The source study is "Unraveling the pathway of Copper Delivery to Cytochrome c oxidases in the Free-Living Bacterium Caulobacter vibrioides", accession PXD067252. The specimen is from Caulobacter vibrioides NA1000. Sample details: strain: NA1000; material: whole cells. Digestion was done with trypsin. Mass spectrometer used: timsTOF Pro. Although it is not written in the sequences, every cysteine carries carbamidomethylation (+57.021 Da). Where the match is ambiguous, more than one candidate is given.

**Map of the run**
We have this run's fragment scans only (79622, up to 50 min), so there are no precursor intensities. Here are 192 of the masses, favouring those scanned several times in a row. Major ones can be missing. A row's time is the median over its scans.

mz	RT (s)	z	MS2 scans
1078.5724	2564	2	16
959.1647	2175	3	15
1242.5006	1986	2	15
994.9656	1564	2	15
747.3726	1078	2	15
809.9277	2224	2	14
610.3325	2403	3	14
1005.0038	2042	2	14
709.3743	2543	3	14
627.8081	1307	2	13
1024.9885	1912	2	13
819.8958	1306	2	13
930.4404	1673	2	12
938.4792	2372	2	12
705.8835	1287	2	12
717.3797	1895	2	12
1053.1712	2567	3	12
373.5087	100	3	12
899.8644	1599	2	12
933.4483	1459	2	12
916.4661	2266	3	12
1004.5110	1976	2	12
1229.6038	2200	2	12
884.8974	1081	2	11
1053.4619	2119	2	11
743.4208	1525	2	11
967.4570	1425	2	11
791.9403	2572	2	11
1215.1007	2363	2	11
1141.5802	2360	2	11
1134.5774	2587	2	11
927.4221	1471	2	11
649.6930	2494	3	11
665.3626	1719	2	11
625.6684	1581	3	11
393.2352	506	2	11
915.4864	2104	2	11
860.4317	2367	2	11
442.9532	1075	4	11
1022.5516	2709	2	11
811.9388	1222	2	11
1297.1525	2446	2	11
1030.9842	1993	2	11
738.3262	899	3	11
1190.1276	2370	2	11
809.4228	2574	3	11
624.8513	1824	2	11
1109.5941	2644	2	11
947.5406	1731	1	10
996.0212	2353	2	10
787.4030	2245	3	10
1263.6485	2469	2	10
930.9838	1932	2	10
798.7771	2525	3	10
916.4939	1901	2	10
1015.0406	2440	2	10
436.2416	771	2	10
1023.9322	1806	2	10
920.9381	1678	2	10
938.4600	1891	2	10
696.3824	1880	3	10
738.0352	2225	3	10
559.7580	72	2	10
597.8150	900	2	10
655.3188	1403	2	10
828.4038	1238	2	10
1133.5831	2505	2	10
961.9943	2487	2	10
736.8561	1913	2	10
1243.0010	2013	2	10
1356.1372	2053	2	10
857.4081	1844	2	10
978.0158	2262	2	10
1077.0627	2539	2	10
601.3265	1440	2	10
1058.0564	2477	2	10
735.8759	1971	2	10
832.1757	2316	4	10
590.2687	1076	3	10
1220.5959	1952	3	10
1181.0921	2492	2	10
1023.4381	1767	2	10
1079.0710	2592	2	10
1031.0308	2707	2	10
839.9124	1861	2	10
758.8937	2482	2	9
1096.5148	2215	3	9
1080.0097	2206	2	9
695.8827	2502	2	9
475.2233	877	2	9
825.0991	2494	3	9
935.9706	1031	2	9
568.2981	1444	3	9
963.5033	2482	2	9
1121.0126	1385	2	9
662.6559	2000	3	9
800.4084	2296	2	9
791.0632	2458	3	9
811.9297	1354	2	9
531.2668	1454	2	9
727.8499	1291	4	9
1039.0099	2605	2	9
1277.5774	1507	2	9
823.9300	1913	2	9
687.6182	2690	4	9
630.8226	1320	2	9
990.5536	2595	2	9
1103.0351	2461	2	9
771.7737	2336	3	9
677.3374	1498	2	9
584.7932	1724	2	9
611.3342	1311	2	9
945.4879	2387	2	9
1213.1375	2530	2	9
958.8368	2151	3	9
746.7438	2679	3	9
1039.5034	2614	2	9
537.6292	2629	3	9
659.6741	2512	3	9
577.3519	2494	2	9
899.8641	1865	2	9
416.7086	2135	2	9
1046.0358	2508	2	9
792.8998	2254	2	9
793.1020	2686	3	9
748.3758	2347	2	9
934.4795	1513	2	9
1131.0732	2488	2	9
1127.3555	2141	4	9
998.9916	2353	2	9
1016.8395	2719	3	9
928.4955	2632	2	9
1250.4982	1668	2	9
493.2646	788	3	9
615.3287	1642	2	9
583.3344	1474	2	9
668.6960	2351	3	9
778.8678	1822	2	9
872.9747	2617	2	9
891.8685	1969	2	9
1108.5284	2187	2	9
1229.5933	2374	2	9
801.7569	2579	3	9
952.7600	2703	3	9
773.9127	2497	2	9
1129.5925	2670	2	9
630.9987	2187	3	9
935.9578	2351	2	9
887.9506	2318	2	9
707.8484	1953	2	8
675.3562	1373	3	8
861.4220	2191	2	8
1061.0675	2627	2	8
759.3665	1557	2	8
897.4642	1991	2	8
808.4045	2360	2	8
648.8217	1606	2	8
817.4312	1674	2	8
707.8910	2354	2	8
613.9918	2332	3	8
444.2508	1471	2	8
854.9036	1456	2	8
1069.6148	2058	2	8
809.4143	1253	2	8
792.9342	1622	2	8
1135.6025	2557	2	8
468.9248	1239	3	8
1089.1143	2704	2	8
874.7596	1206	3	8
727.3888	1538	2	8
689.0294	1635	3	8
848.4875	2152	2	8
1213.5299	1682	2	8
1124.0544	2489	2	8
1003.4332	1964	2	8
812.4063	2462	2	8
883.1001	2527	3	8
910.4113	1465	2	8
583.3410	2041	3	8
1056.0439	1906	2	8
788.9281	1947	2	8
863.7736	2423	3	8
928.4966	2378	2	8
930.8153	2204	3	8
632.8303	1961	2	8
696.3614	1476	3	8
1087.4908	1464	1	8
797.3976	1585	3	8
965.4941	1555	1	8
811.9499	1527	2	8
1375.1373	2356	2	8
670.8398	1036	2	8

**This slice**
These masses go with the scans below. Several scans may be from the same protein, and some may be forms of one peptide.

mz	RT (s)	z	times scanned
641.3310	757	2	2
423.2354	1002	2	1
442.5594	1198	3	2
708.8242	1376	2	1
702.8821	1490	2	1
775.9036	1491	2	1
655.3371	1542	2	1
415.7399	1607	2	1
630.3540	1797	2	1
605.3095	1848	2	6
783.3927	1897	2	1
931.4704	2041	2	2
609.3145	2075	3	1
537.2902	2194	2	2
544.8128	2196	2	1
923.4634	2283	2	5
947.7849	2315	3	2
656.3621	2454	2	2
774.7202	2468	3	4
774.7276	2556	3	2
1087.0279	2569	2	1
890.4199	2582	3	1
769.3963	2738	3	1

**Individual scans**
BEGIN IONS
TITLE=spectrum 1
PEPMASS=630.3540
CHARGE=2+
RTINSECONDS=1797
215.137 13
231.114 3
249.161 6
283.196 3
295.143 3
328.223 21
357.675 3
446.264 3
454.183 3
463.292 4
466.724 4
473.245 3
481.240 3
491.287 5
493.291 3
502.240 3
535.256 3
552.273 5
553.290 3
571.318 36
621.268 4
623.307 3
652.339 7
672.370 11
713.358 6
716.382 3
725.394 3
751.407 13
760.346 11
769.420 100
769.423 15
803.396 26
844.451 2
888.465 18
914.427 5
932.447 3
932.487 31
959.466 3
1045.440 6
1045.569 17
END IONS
What each peak is: {"571.318": "y6", "672.370": "y7 +T", "769.420": "y8 +P", "932.487": "y9 +Y", "1045.569": "y10 +L", "215.137": "b2 +TI", "328.223": "b3 +L", "491.287": "b4 +Y", "751.407": "y8-H2O", "463.292": "a4", "481.240": "int PTPNA"}
Suggested sequence: TILYPTPNAAAK (high)

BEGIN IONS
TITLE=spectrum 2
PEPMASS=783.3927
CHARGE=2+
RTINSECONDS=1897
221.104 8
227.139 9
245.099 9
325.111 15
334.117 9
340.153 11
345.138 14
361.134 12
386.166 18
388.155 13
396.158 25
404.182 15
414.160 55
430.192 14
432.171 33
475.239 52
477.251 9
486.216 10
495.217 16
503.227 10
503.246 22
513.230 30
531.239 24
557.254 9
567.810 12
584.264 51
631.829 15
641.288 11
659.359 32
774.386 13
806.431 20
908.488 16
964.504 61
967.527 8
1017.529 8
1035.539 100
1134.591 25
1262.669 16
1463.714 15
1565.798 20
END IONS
What each peak is: {"475.239": "y3 +YHR", "659.359": "y5 +AI", "806.431": "y6 +F", "964.504": "y8 +GT", "1035.539": "y9 +A", "1134.591": "y10 +V", "567.810": "y10++", "1262.669": "y12 +GA", "631.829": "y12++", "361.134": "b4", "432.171": "b5 +A", "531.239": "b6 +V", "1017.529": "y9-H2O", "414.160": "b5-H2O", "513.230": "b6-H2O", "584.264": "b7-H2O", "641.288": "b8-H2O", "503.246": "a6", "774.386": "precursor-H2O++"}
Suggested sequence: TSDGAVAGTFAIYHR (very high)

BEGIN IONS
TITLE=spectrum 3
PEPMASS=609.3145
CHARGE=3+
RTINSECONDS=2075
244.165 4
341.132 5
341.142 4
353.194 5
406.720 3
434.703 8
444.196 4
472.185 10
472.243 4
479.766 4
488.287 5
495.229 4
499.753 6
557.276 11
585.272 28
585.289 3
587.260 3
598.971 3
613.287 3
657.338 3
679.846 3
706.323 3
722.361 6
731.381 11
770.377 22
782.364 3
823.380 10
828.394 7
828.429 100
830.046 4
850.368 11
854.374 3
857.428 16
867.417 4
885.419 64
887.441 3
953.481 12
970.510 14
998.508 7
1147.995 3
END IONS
What each peak is: {"244.165": "y2 +PK", "488.287": "y4 +ML", "731.381": "y6 +QD", "828.429": "y7 +P", "657.338": "b6", "885.419": "b8 +NN", "998.508": "b9 +I", "499.753": "b9++", "867.417": "b8-H2O", "434.703": "b8-NH3++", "857.428": "a8", "970.510": "a9", "472.185": "int PQDM", "585.272": "int PQDML"}
Suggested sequence: YLGHSVNNIPQDMLPK (high)

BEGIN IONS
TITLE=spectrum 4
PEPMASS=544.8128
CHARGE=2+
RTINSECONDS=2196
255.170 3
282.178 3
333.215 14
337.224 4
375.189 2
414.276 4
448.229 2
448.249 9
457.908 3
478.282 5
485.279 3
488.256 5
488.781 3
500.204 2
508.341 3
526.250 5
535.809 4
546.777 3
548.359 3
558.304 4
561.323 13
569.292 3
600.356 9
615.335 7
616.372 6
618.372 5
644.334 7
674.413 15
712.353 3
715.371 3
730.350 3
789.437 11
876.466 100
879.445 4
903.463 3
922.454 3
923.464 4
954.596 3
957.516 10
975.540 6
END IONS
What each peak is: {"333.215": "y3 +VSK", "448.249": "y4 +D", "561.323": "y5 +L", "674.413": "y6 +I", "789.437": "y7 +D", "876.466": "y8 +S", "975.540": "y9 +V", "957.516": "y9-H2O", "282.178": "b3-H2O", "535.809": "precursor-H2O++"}
Suggested sequence: LVSDILDVSK (very high)

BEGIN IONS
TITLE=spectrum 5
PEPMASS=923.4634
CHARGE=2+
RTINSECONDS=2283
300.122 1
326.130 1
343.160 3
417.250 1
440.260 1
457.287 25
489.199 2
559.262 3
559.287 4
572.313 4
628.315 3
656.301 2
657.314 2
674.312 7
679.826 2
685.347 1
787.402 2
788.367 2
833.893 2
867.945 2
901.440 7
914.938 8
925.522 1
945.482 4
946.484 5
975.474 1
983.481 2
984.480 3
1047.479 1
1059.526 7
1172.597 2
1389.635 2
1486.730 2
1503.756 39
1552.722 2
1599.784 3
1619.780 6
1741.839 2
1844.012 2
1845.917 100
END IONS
What each peak is: {"457.287": "y4", "572.313": "y5 +D", "945.482": "y8 +PEF", "1059.526": "y9 +N", "1172.597": "y10 +L", "1503.756": "y13 +PSF", "343.160": "b3 +NID", "674.312": "b6 +PSF", "787.402": "b7 +L", "901.440": "b8 +N", "1389.635": "b12", "440.260": "y4-NH3", "1486.730": "y13-NH3", "326.130": "b3-NH3", "656.301": "b6-H2O", "914.938": "precursor-NH3++", "1845.917": "precursor", "489.199": "int PEFD", "559.287": "int PSFLN"}
Suggested sequence: NIDPSFLNPEFDPGRK (high)

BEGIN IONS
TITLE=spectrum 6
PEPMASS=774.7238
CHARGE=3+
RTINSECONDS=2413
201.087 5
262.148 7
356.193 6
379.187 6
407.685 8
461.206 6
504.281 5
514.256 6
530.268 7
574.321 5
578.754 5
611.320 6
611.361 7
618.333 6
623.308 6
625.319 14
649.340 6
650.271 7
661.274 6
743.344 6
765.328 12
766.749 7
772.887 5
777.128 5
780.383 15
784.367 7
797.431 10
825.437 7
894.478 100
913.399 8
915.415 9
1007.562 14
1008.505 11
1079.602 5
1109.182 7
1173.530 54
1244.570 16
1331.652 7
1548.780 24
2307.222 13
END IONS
What each peak is: {"262.148": "y2 +SR", "611.361": "y5 +LVH", "797.431": "y7 +AD", "894.478": "y8 +P", "1007.562": "y9 +L", "504.281": "y9++", "784.367": "b8", "913.399": "b9 +E", "1173.530": "b11 +IM[Oxidation]", "1244.570": "b12 +A", "201.087": "int AE", "461.206": "int EIM[Oxidation]A"}
Suggested sequence: VPQMAGAEEIM[Oxidation]AALPADLVHSR (high)

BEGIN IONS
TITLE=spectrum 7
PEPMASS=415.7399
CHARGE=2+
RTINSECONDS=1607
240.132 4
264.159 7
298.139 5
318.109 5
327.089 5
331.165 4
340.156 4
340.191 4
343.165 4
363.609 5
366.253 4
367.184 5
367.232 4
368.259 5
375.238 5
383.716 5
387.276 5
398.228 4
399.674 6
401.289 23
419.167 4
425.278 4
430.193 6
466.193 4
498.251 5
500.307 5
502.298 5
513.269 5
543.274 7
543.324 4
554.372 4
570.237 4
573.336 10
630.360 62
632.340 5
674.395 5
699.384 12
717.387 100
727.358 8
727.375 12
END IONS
What each peak is: {"401.289": "y3 +LIR", "573.336": "y5 +GD", "630.360": "y6 +G", "717.387": "y7 +S", "430.193": "b5", "543.274": "b6 +L", "699.384": "y7-H2O", "240.132": "b3-H2O"}
Suggested sequence: LSGGDLIR (very high)

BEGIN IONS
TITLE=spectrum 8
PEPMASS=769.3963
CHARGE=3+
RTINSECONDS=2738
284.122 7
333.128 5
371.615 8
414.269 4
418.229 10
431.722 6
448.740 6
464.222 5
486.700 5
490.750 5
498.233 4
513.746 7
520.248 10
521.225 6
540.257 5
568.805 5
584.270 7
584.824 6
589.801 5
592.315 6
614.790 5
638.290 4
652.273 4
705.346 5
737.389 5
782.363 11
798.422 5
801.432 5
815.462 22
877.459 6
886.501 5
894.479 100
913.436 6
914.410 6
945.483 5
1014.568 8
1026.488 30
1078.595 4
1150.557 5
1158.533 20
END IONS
What each peak is: {"894.479": "y8", "1078.595": "y10 +AL", "1026.488": "b10", "877.459": "y8-NH3", "638.290": "b7-NH3", "284.122": "int PAD"}
Suggested sequence: VPQMAGAEEIMAALPADLVHSR (low)

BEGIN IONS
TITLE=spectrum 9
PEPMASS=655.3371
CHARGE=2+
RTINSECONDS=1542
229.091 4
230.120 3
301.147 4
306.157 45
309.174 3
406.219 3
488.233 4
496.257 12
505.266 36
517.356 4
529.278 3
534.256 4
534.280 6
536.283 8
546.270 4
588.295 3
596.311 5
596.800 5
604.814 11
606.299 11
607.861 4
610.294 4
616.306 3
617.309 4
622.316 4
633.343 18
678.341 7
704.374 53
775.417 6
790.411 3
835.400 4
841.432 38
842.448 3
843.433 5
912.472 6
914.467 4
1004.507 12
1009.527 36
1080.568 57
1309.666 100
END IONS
What each peak is: {"306.157": "y2 +MR", "534.280": "y4 +LD", "633.343": "y5 +V", "704.374": "y6 +A", "841.432": "y7 +H", "912.472": "y8 +A", "1009.527": "y9 +P", "505.266": "y9++", "1080.568": "y10 +A", "604.814": "y11++ +Q", "301.147": "b3 +TQA", "606.299": "b6 +PAH", "1004.507": "b10", "616.306": "y5-NH3", "496.257": "y9-H2O++", "596.311": "y11-NH3++", "588.295": "b6-H2O", "1309.666": "precursor"}
Suggested sequence: TQAPAHAVLDMR (very high)

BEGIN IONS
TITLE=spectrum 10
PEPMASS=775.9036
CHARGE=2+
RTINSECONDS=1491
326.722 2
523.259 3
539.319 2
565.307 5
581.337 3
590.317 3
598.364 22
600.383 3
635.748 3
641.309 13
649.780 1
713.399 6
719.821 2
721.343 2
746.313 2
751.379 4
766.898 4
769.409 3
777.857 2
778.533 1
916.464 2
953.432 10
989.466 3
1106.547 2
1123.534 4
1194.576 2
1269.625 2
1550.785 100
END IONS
What each peak is: {"598.364": "y6", "713.399": "y7 +D", "1123.534": "y11", "1194.576": "y12 +A", "641.309": "y13++ +S", "565.307": "b6", "953.432": "b10", "581.337": "y6-NH3", "766.898": "precursor-H2O++", "1550.785": "precursor"}
Suggested sequence: IGVSAHASDDPVGVAR (high)

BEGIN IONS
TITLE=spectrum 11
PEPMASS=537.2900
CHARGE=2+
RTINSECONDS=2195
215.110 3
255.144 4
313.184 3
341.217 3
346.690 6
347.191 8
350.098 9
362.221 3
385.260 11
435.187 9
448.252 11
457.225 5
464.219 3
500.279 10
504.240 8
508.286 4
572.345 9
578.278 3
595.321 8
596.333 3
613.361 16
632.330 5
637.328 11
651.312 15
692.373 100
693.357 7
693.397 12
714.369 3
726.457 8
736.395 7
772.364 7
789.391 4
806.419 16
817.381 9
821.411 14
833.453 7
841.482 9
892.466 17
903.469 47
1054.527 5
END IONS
What each peak is: {"448.252": "y4", "595.321": "y5 +F", "692.373": "y6 +P", "346.690": "y6++", "806.419": "y7 +N", "903.469": "y8 +P", "789.391": "y7-NH3"}
Suggested sequence: GLPNPFTATR (very high)

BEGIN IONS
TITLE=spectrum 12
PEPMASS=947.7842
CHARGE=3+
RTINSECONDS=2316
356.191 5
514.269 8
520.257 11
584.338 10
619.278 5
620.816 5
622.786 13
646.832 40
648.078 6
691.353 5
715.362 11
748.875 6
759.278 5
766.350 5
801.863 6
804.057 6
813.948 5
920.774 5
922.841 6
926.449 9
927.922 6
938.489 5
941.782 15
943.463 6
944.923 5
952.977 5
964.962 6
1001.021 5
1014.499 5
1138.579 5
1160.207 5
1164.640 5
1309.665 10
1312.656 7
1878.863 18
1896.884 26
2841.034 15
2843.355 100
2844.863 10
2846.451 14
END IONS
What each peak is: {"715.362": "y6", "1014.499": "y9 +GEI", "622.786": "y11++ +DD", "766.350": "y13++ +WT", "801.863": "y14++ +A", "514.269": "b4", "520.257": "b9++", "1138.579": "b10 +V", "748.875": "b13++ +TAW", "646.832": "b12-H2O++", "926.449": "precursor-CH4SO+++", "941.782": "precursor-H2O+++"}
Suggested sequence: REDLPADLEVTAWTDDGEIM[Oxidation]GVQHK (high)

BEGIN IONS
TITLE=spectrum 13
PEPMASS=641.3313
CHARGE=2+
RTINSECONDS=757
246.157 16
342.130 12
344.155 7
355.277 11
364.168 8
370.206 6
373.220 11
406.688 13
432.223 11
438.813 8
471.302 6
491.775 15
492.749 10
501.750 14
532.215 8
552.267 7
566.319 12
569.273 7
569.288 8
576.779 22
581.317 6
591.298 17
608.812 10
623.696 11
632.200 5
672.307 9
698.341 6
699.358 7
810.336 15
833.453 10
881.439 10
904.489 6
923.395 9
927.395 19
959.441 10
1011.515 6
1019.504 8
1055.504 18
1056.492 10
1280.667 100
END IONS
What each peak is: {"246.157": "y2 +AR", "432.223": "y4 +AD", "569.273": "y5 +H", "406.688": "y7++ +DQ", "927.395": "y8 +D", "1055.504": "y9 +K", "355.277": "b3 +LLK", "344.155": "y3-NH3", "1019.504": "b9-NH3"}
Suggested sequence: LLKDDQHADAR (very high)

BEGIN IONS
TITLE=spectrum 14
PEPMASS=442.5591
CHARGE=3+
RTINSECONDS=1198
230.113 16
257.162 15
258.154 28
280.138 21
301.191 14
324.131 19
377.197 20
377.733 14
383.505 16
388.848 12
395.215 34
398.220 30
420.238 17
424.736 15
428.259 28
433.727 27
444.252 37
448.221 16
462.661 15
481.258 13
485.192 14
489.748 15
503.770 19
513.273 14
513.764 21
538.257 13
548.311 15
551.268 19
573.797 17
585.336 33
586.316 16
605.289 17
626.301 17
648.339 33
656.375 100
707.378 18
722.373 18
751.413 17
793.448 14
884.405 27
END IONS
What each peak is: {"513.273": "y9++", "230.113": "b2 +TQ", "258.154": "y2-CH4SO", "585.336": "y5-CH4SO", "656.375": "y6-CH4SO"}
Suggested sequence: TQAPAHAVLDM[Oxidation]R (low)

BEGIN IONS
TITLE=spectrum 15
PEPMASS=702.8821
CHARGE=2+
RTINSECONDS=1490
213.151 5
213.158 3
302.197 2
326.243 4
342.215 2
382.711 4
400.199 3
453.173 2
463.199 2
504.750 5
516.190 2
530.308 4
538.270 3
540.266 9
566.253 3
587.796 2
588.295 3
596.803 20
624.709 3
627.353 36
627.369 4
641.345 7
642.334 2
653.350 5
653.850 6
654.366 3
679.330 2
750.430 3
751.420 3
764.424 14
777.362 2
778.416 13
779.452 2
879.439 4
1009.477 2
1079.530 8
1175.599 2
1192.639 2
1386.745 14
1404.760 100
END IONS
What each peak is: {"530.308": "y4", "627.353": "y5 +P", "764.424": "y6 +H", "382.711": "y6++", "879.439": "y7 +D", "504.750": "y8++ +E", "1079.530": "y9 +A", "540.266": "y9++", "596.803": "y10++ +L", "653.350": "y11++ +L", "213.158": "b2 +VL", "326.243": "b3 +L", "641.345": "b6 +AED", "778.416": "b7 +H", "400.199": "y3-NH3", "1175.599": "y10-NH3", "587.796": "y10-H2O++", "588.295": "y10-NH3++", "1404.760": "precursor", "453.173": "int AEDH", "653.850": "y11++ isotope"}
Suggested sequence: VLLAEDHPINQR (very high)

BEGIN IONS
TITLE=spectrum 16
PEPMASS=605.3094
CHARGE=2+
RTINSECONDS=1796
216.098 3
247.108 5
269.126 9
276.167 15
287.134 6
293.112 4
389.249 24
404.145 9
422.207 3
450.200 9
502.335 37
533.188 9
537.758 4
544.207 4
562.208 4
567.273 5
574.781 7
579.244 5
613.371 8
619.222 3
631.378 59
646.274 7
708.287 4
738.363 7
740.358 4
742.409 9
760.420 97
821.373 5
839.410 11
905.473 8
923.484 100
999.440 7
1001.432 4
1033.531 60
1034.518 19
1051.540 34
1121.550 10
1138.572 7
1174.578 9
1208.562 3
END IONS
What each peak is: {"276.167": "y2 +TR", "389.249": "y3 +I", "502.335": "y4 +L", "631.378": "y5 +E", "760.420": "y6 +E", "923.484": "y7 +Y", "1051.540": "y8 +Q", "1138.572": "y9 +S", "287.134": "b3 +ASQ", "450.200": "b4 +Y", "579.244": "b5 +E", "708.287": "b6 +E", "821.373": "b7 +L", "613.371": "y5-H2O", "742.409": "y6-H2O", "905.473": "y7-H2O", "1033.531": "y8-H2O", "1034.518": "y8-NH3", "1121.550": "y9-NH3", "269.126": "b3-H2O", "562.208": "b5-NH3", "422.207": "a4", "216.098": "int SQ", "293.112": "int YE"}
Suggested sequence: ASQYEELITR (very high)

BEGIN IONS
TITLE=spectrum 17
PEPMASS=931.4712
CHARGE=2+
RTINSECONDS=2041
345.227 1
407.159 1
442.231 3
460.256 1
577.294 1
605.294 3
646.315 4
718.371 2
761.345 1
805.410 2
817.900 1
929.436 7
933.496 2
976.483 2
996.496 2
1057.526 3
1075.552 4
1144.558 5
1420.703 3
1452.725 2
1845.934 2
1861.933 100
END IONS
What each peak is: {"345.227": "y3 +VAR", "460.256": "y4 +D", "646.315": "y6 +AD", "761.345": "y7 +D", "929.436": "y9 +PA", "1057.526": "y10 +K", "1144.558": "y11 +S", "1420.703": "y13 +YL", "817.900": "y15++ +VD", "442.231": "b5", "605.294": "b6 +Y", "718.371": "b7 +L", "805.410": "b8 +S", "933.496": "b9 +K", "577.294": "a6", "1861.933": "precursor"}
Suggested sequence: AGVVDYLSKPADADDVAR (very high)

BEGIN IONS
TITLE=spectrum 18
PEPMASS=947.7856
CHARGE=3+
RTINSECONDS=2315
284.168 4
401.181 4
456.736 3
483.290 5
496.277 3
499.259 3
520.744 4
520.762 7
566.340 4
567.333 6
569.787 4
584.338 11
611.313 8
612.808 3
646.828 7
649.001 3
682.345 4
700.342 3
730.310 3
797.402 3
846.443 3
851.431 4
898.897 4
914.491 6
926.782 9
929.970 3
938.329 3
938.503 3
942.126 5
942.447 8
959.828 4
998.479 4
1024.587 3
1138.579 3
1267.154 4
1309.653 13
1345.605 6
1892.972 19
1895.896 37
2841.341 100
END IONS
What each peak is: {"284.168": "y2 +HK", "1345.605": "y12", "401.181": "b3 +RED", "611.313": "b5 +LP", "682.345": "b6 +A", "1138.579": "b10", "569.787": "b10++", "646.828": "b12-H2O++", "942.126": "precursor-NH3+++", "2841.341": "precursor"}
Suggested sequence: REDLPADLEVTAWTDDGEIM[Oxidation]GVQHK (high)

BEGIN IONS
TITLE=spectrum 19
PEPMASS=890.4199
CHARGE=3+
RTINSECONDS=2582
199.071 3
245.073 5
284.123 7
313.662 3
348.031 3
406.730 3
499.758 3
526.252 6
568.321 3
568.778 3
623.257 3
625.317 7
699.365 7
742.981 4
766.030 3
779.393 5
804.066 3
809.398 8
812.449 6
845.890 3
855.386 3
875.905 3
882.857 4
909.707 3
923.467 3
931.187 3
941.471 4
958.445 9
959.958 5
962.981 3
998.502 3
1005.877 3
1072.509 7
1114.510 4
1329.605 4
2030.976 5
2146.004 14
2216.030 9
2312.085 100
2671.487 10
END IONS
What each peak is: {"568.321": "y5", "699.365": "y6 +M", "812.449": "y7 +I", "406.730": "y7++", "941.471": "y8 +E", "998.502": "y9 +G", "499.758": "y9++", "1329.605": "y12 +TDD", "958.445": "y17++", "1072.509": "y19++ +DL", "2312.085": "y21 +PA", "245.073": "b2 +ED", "526.252": "b5 +LPA", "923.467": "y8-H2O", "623.257": "b6-H2O", "284.123": "int PAD", "625.317": "int PADLEV"}
Suggested sequence: EDLPADLEVTAWTDDGEIMGVQHK (high)

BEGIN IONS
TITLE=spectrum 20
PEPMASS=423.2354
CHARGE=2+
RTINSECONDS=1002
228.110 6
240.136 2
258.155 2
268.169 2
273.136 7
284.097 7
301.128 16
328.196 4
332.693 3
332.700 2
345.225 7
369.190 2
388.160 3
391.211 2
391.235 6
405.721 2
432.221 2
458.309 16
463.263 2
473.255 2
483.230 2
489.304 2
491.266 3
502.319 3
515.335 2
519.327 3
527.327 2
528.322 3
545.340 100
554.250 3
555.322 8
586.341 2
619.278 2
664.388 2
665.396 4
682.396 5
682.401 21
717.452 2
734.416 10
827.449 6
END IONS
What each peak is: {"345.225": "y3 +AVR", "458.309": "y4 +L", "545.340": "y5 +S", "682.401": "y6 +H", "301.128": "b2 +YH", "388.160": "b3 +S", "328.196": "y3-NH3", "527.327": "y5-H2O", "528.322": "y5-NH3", "664.388": "y6-H2O", "332.700": "y6-H2O++", "483.230": "b4-H2O", "273.136": "a2"}
Suggested sequence: YHSLAVR (very high)

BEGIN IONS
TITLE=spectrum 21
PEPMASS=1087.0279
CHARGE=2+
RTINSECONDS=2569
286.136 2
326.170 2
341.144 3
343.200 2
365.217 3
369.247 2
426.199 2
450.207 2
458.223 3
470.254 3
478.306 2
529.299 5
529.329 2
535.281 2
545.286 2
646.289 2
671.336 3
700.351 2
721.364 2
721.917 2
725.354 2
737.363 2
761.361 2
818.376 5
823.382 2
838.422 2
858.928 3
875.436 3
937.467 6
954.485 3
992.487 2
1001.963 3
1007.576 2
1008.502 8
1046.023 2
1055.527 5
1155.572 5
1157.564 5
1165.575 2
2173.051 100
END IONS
What each peak is: {"365.217": "y3 +FAK", "478.306": "y4 +L", "937.467": "y8", "1008.502": "y9 +A", "1155.572": "y10 +F", "343.200": "b4", "458.223": "b5 +D", "671.336": "b7 +VN", "818.376": "b8 +M[Oxidation]", "1165.575": "b11 +SLF", "992.487": "y18-NH3++", "2173.051": "precursor"}
Suggested sequence: ATGIDVNM[Oxidation]SLFATNDELFAK (high)

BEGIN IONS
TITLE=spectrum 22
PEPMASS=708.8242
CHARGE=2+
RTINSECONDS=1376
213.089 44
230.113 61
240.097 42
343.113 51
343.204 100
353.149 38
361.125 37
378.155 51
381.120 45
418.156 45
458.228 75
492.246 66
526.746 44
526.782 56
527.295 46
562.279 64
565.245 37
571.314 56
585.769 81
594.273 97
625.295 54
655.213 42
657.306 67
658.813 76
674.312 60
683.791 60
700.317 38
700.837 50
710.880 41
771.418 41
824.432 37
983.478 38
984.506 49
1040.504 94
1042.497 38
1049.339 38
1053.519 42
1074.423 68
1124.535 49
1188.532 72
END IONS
What each peak is: {"343.204": "y3 +APR", "458.228": "y4 +D", "571.314": "y5 +I", "983.478": "y9", "492.246": "y9++", "1040.504": "y10 +G", "594.273": "y11++ +M[Oxidation]", "230.113": "b2 +TQ", "1074.423": "b10", "585.769": "y11-NH3++", "213.089": "b2-NH3", "700.317": "precursor-NH3++"}
Suggested sequence: TQM[Oxidation]GPDAEIDAPR (very high)

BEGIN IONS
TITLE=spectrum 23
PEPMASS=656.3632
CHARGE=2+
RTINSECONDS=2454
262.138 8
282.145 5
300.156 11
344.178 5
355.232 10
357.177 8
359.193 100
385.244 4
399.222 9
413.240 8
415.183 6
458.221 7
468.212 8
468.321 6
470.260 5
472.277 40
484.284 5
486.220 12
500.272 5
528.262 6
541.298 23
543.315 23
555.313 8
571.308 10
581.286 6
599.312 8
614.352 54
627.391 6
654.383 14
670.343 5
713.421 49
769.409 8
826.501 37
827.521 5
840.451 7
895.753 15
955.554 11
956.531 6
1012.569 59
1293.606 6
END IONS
What each peak is: {"262.138": "y2 +DK", "359.193": "y3 +P", "472.277": "y4 +L", "543.315": "y5 +A", "614.352": "y6 +A", "713.421": "y7 +V", "826.501": "y8 +L", "955.554": "y9 +E", "1012.569": "y10 +G", "300.156": "b3 +ADI", "357.177": "b4 +G", "486.220": "b5 +E", "769.409": "b8 +LVA", "840.451": "b9 +A", "282.145": "b3-H2O", "468.212": "b5-H2O", "355.232": "int LVAA", "399.222": "int GELV", "413.240": "int IGEL", "415.183": "int DIGE"}
Suggested sequence: ADIGELVAALPDK (very high)

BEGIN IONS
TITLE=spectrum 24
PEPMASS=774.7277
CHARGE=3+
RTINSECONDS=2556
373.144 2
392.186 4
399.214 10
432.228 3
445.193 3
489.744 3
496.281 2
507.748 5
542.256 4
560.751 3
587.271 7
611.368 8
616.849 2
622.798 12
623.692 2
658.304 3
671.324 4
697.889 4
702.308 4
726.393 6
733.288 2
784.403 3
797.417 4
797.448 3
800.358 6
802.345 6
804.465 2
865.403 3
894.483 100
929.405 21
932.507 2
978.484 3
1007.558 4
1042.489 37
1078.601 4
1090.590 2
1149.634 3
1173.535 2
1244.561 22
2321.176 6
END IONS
Same precursor as scan 6, but 2 min later. A modification may sit on another residue here, which would move the fragments between the two sites. Recurring here: scan 6's b11, b12, y5, y7, y8 and y9.
What each peak is: {"399.214": "y3 +HSR", "611.368": "y5 +LV", "726.393": "y6 +D", "797.417": "y7 +A", "894.483": "y8 +P", "1007.558": "y9 +L", "1078.601": "y10 +A", "1149.634": "y11 +A", "671.324": "b7", "800.358": "b8 +E", "929.405": "b9 +E", "1042.489": "b10 +I", "1173.535": "b11 +M", "1244.561": "b12 +A", "865.403": "b9-CH4SO", "978.484": "b10-CH4SO", "496.281": "int PADLV"}
Suggested sequence: VPQM[Oxidation]AGAEEIMAALPADLVHSR (high); PVQM[Oxidation]AGAEEIMAALPADLVHSR (very low)

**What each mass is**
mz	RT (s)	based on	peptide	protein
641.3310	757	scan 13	LLKDDQHADAR	Two-component receiver domain protein (A0A0H3CD58)
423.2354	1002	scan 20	YHSLAVR	Anthranilate synthase component II/para-aminobenzoate synthase glutamine amidotransferase component II (A0A0H3C7W3)
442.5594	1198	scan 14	TQAPAHAVLDM[Oxidation]R (uncertain)	spdR, if the peptide is right
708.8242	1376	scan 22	TQM[Oxidation]GPDAEIDAPR	Sensory/regulatory protein RpfC (A0A0H3CD08)
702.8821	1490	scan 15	VLLAEDHPINQR	Sensory/regulatory protein RpfC (A0A0H3CD08)
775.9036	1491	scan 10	IGVSAHASDDPVGVAR	kidO
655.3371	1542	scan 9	TQAPAHAVLDMR	spdR
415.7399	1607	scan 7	LSGGDLIR	Two-component receiver domain protein (A0A0H3CD58)
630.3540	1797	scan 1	TILYPTPNAAAK	Putrescine-binding periplasmic protein (A0A0H3CBV6)
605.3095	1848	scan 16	ASQYEELITR	Putrescine-binding periplasmic protein (A0A0H3CBV6)
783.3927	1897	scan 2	TSDGAVAGTFAIYHR	Sensory/regulatory protein RpfC (A0A0H3CD08)
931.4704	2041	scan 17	AGVVDYLSKPADADDVAR	spdR
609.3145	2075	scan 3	YLGHSVNNIPQDMLPK	Putrescine-binding periplasmic protein (A0A0H3CBV6)
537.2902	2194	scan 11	GLPNPFTATR	Anthranilate synthase component II/para-aminobenzoate synthase glutamine amidotransferase component II (A0A0H3C7W3)
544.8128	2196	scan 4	LVSDILDVSK	Sensory/regulatory protein RpfC (A0A0H3CD08)
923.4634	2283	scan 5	NIDPSFLNPEFDPGRK	Putrescine-binding periplasmic protein (A0A0H3CBV6)
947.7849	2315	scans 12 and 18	REDLPADLEVTAWTDDGEIM[Oxidation]GVQHK	Anthranilate synthase component II/para-aminobenzoate synthase glutamine amidotransferase component II (A0A0H3C7W3)
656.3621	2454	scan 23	ADIGELVAALPDK	spdR
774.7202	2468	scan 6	VPQMAGAEEIM[Oxidation]AALPADLVHSR	Hydroxymethylglutaryl-CoA lyase (A0A0H3C5J6)
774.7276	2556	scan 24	VPQM[Oxidation]AGAEEIMAALPADLVHSR	Hydroxymethylglutaryl-CoA lyase (A0A0H3C5J6)
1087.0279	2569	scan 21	ATGIDVNM[Oxidation]SLFATNDELFAK	Putrescine-binding periplasmic protein (A0A0H3CBV6)
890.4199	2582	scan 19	EDLPADLEVTAWTDDGEIMGVQHK	Anthranilate synthase component II/para-aminobenzoate synthase glutamine amidotransferase component II (A0A0H3C7W3)
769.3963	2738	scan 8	VPQMAGAEEIMAALPADLVHSR (uncertain)	Hydroxymethylglutaryl-CoA lyase (A0A0H3C5J6), if the peptide is right

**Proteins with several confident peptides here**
- Scans 1, 3, 5, 16 and 21: 5 peptides of Putrescine-binding periplasmic protein (CCNA_03239, A0A0H3CBV6). These scans cover residues 70-89, 129-144, 199-214, 310-321 and 355-364 of its 368 residues.
- Scans 2, 4, 15 and 22: 4 peptides of Sensory/regulatory protein RpfC (CCNA_02752, A0A0H3CD08). These scans cover residues 126-140, 372-381, 550-562 and 572-583 of its 690 residues.
- Scans 7 and 13: 2 peptides of Two-component receiver domain protein (CCNA_03395, A0A0H3CD58). These scans cover residues 58-65 and 86-96 of its 119 residues.
- Scans 9, 17 and 23: 3 peptides of Two-component receiver protein SpdR (spdR, A0A0H3C6B9). These scans cover residues 2-14, 55-66 and 106-123 of its 185 residues. Scan 14 may belong here too.
- Scans 11, 12, 18, 19 and 20: 4 peptides of Anthranilate synthase component II/para-aminobenzoate synthase glutamine amidotransferase component II (CCNA_01974, A0A0H3C7W3). These scans cover residues 117-158 of its 198 residues.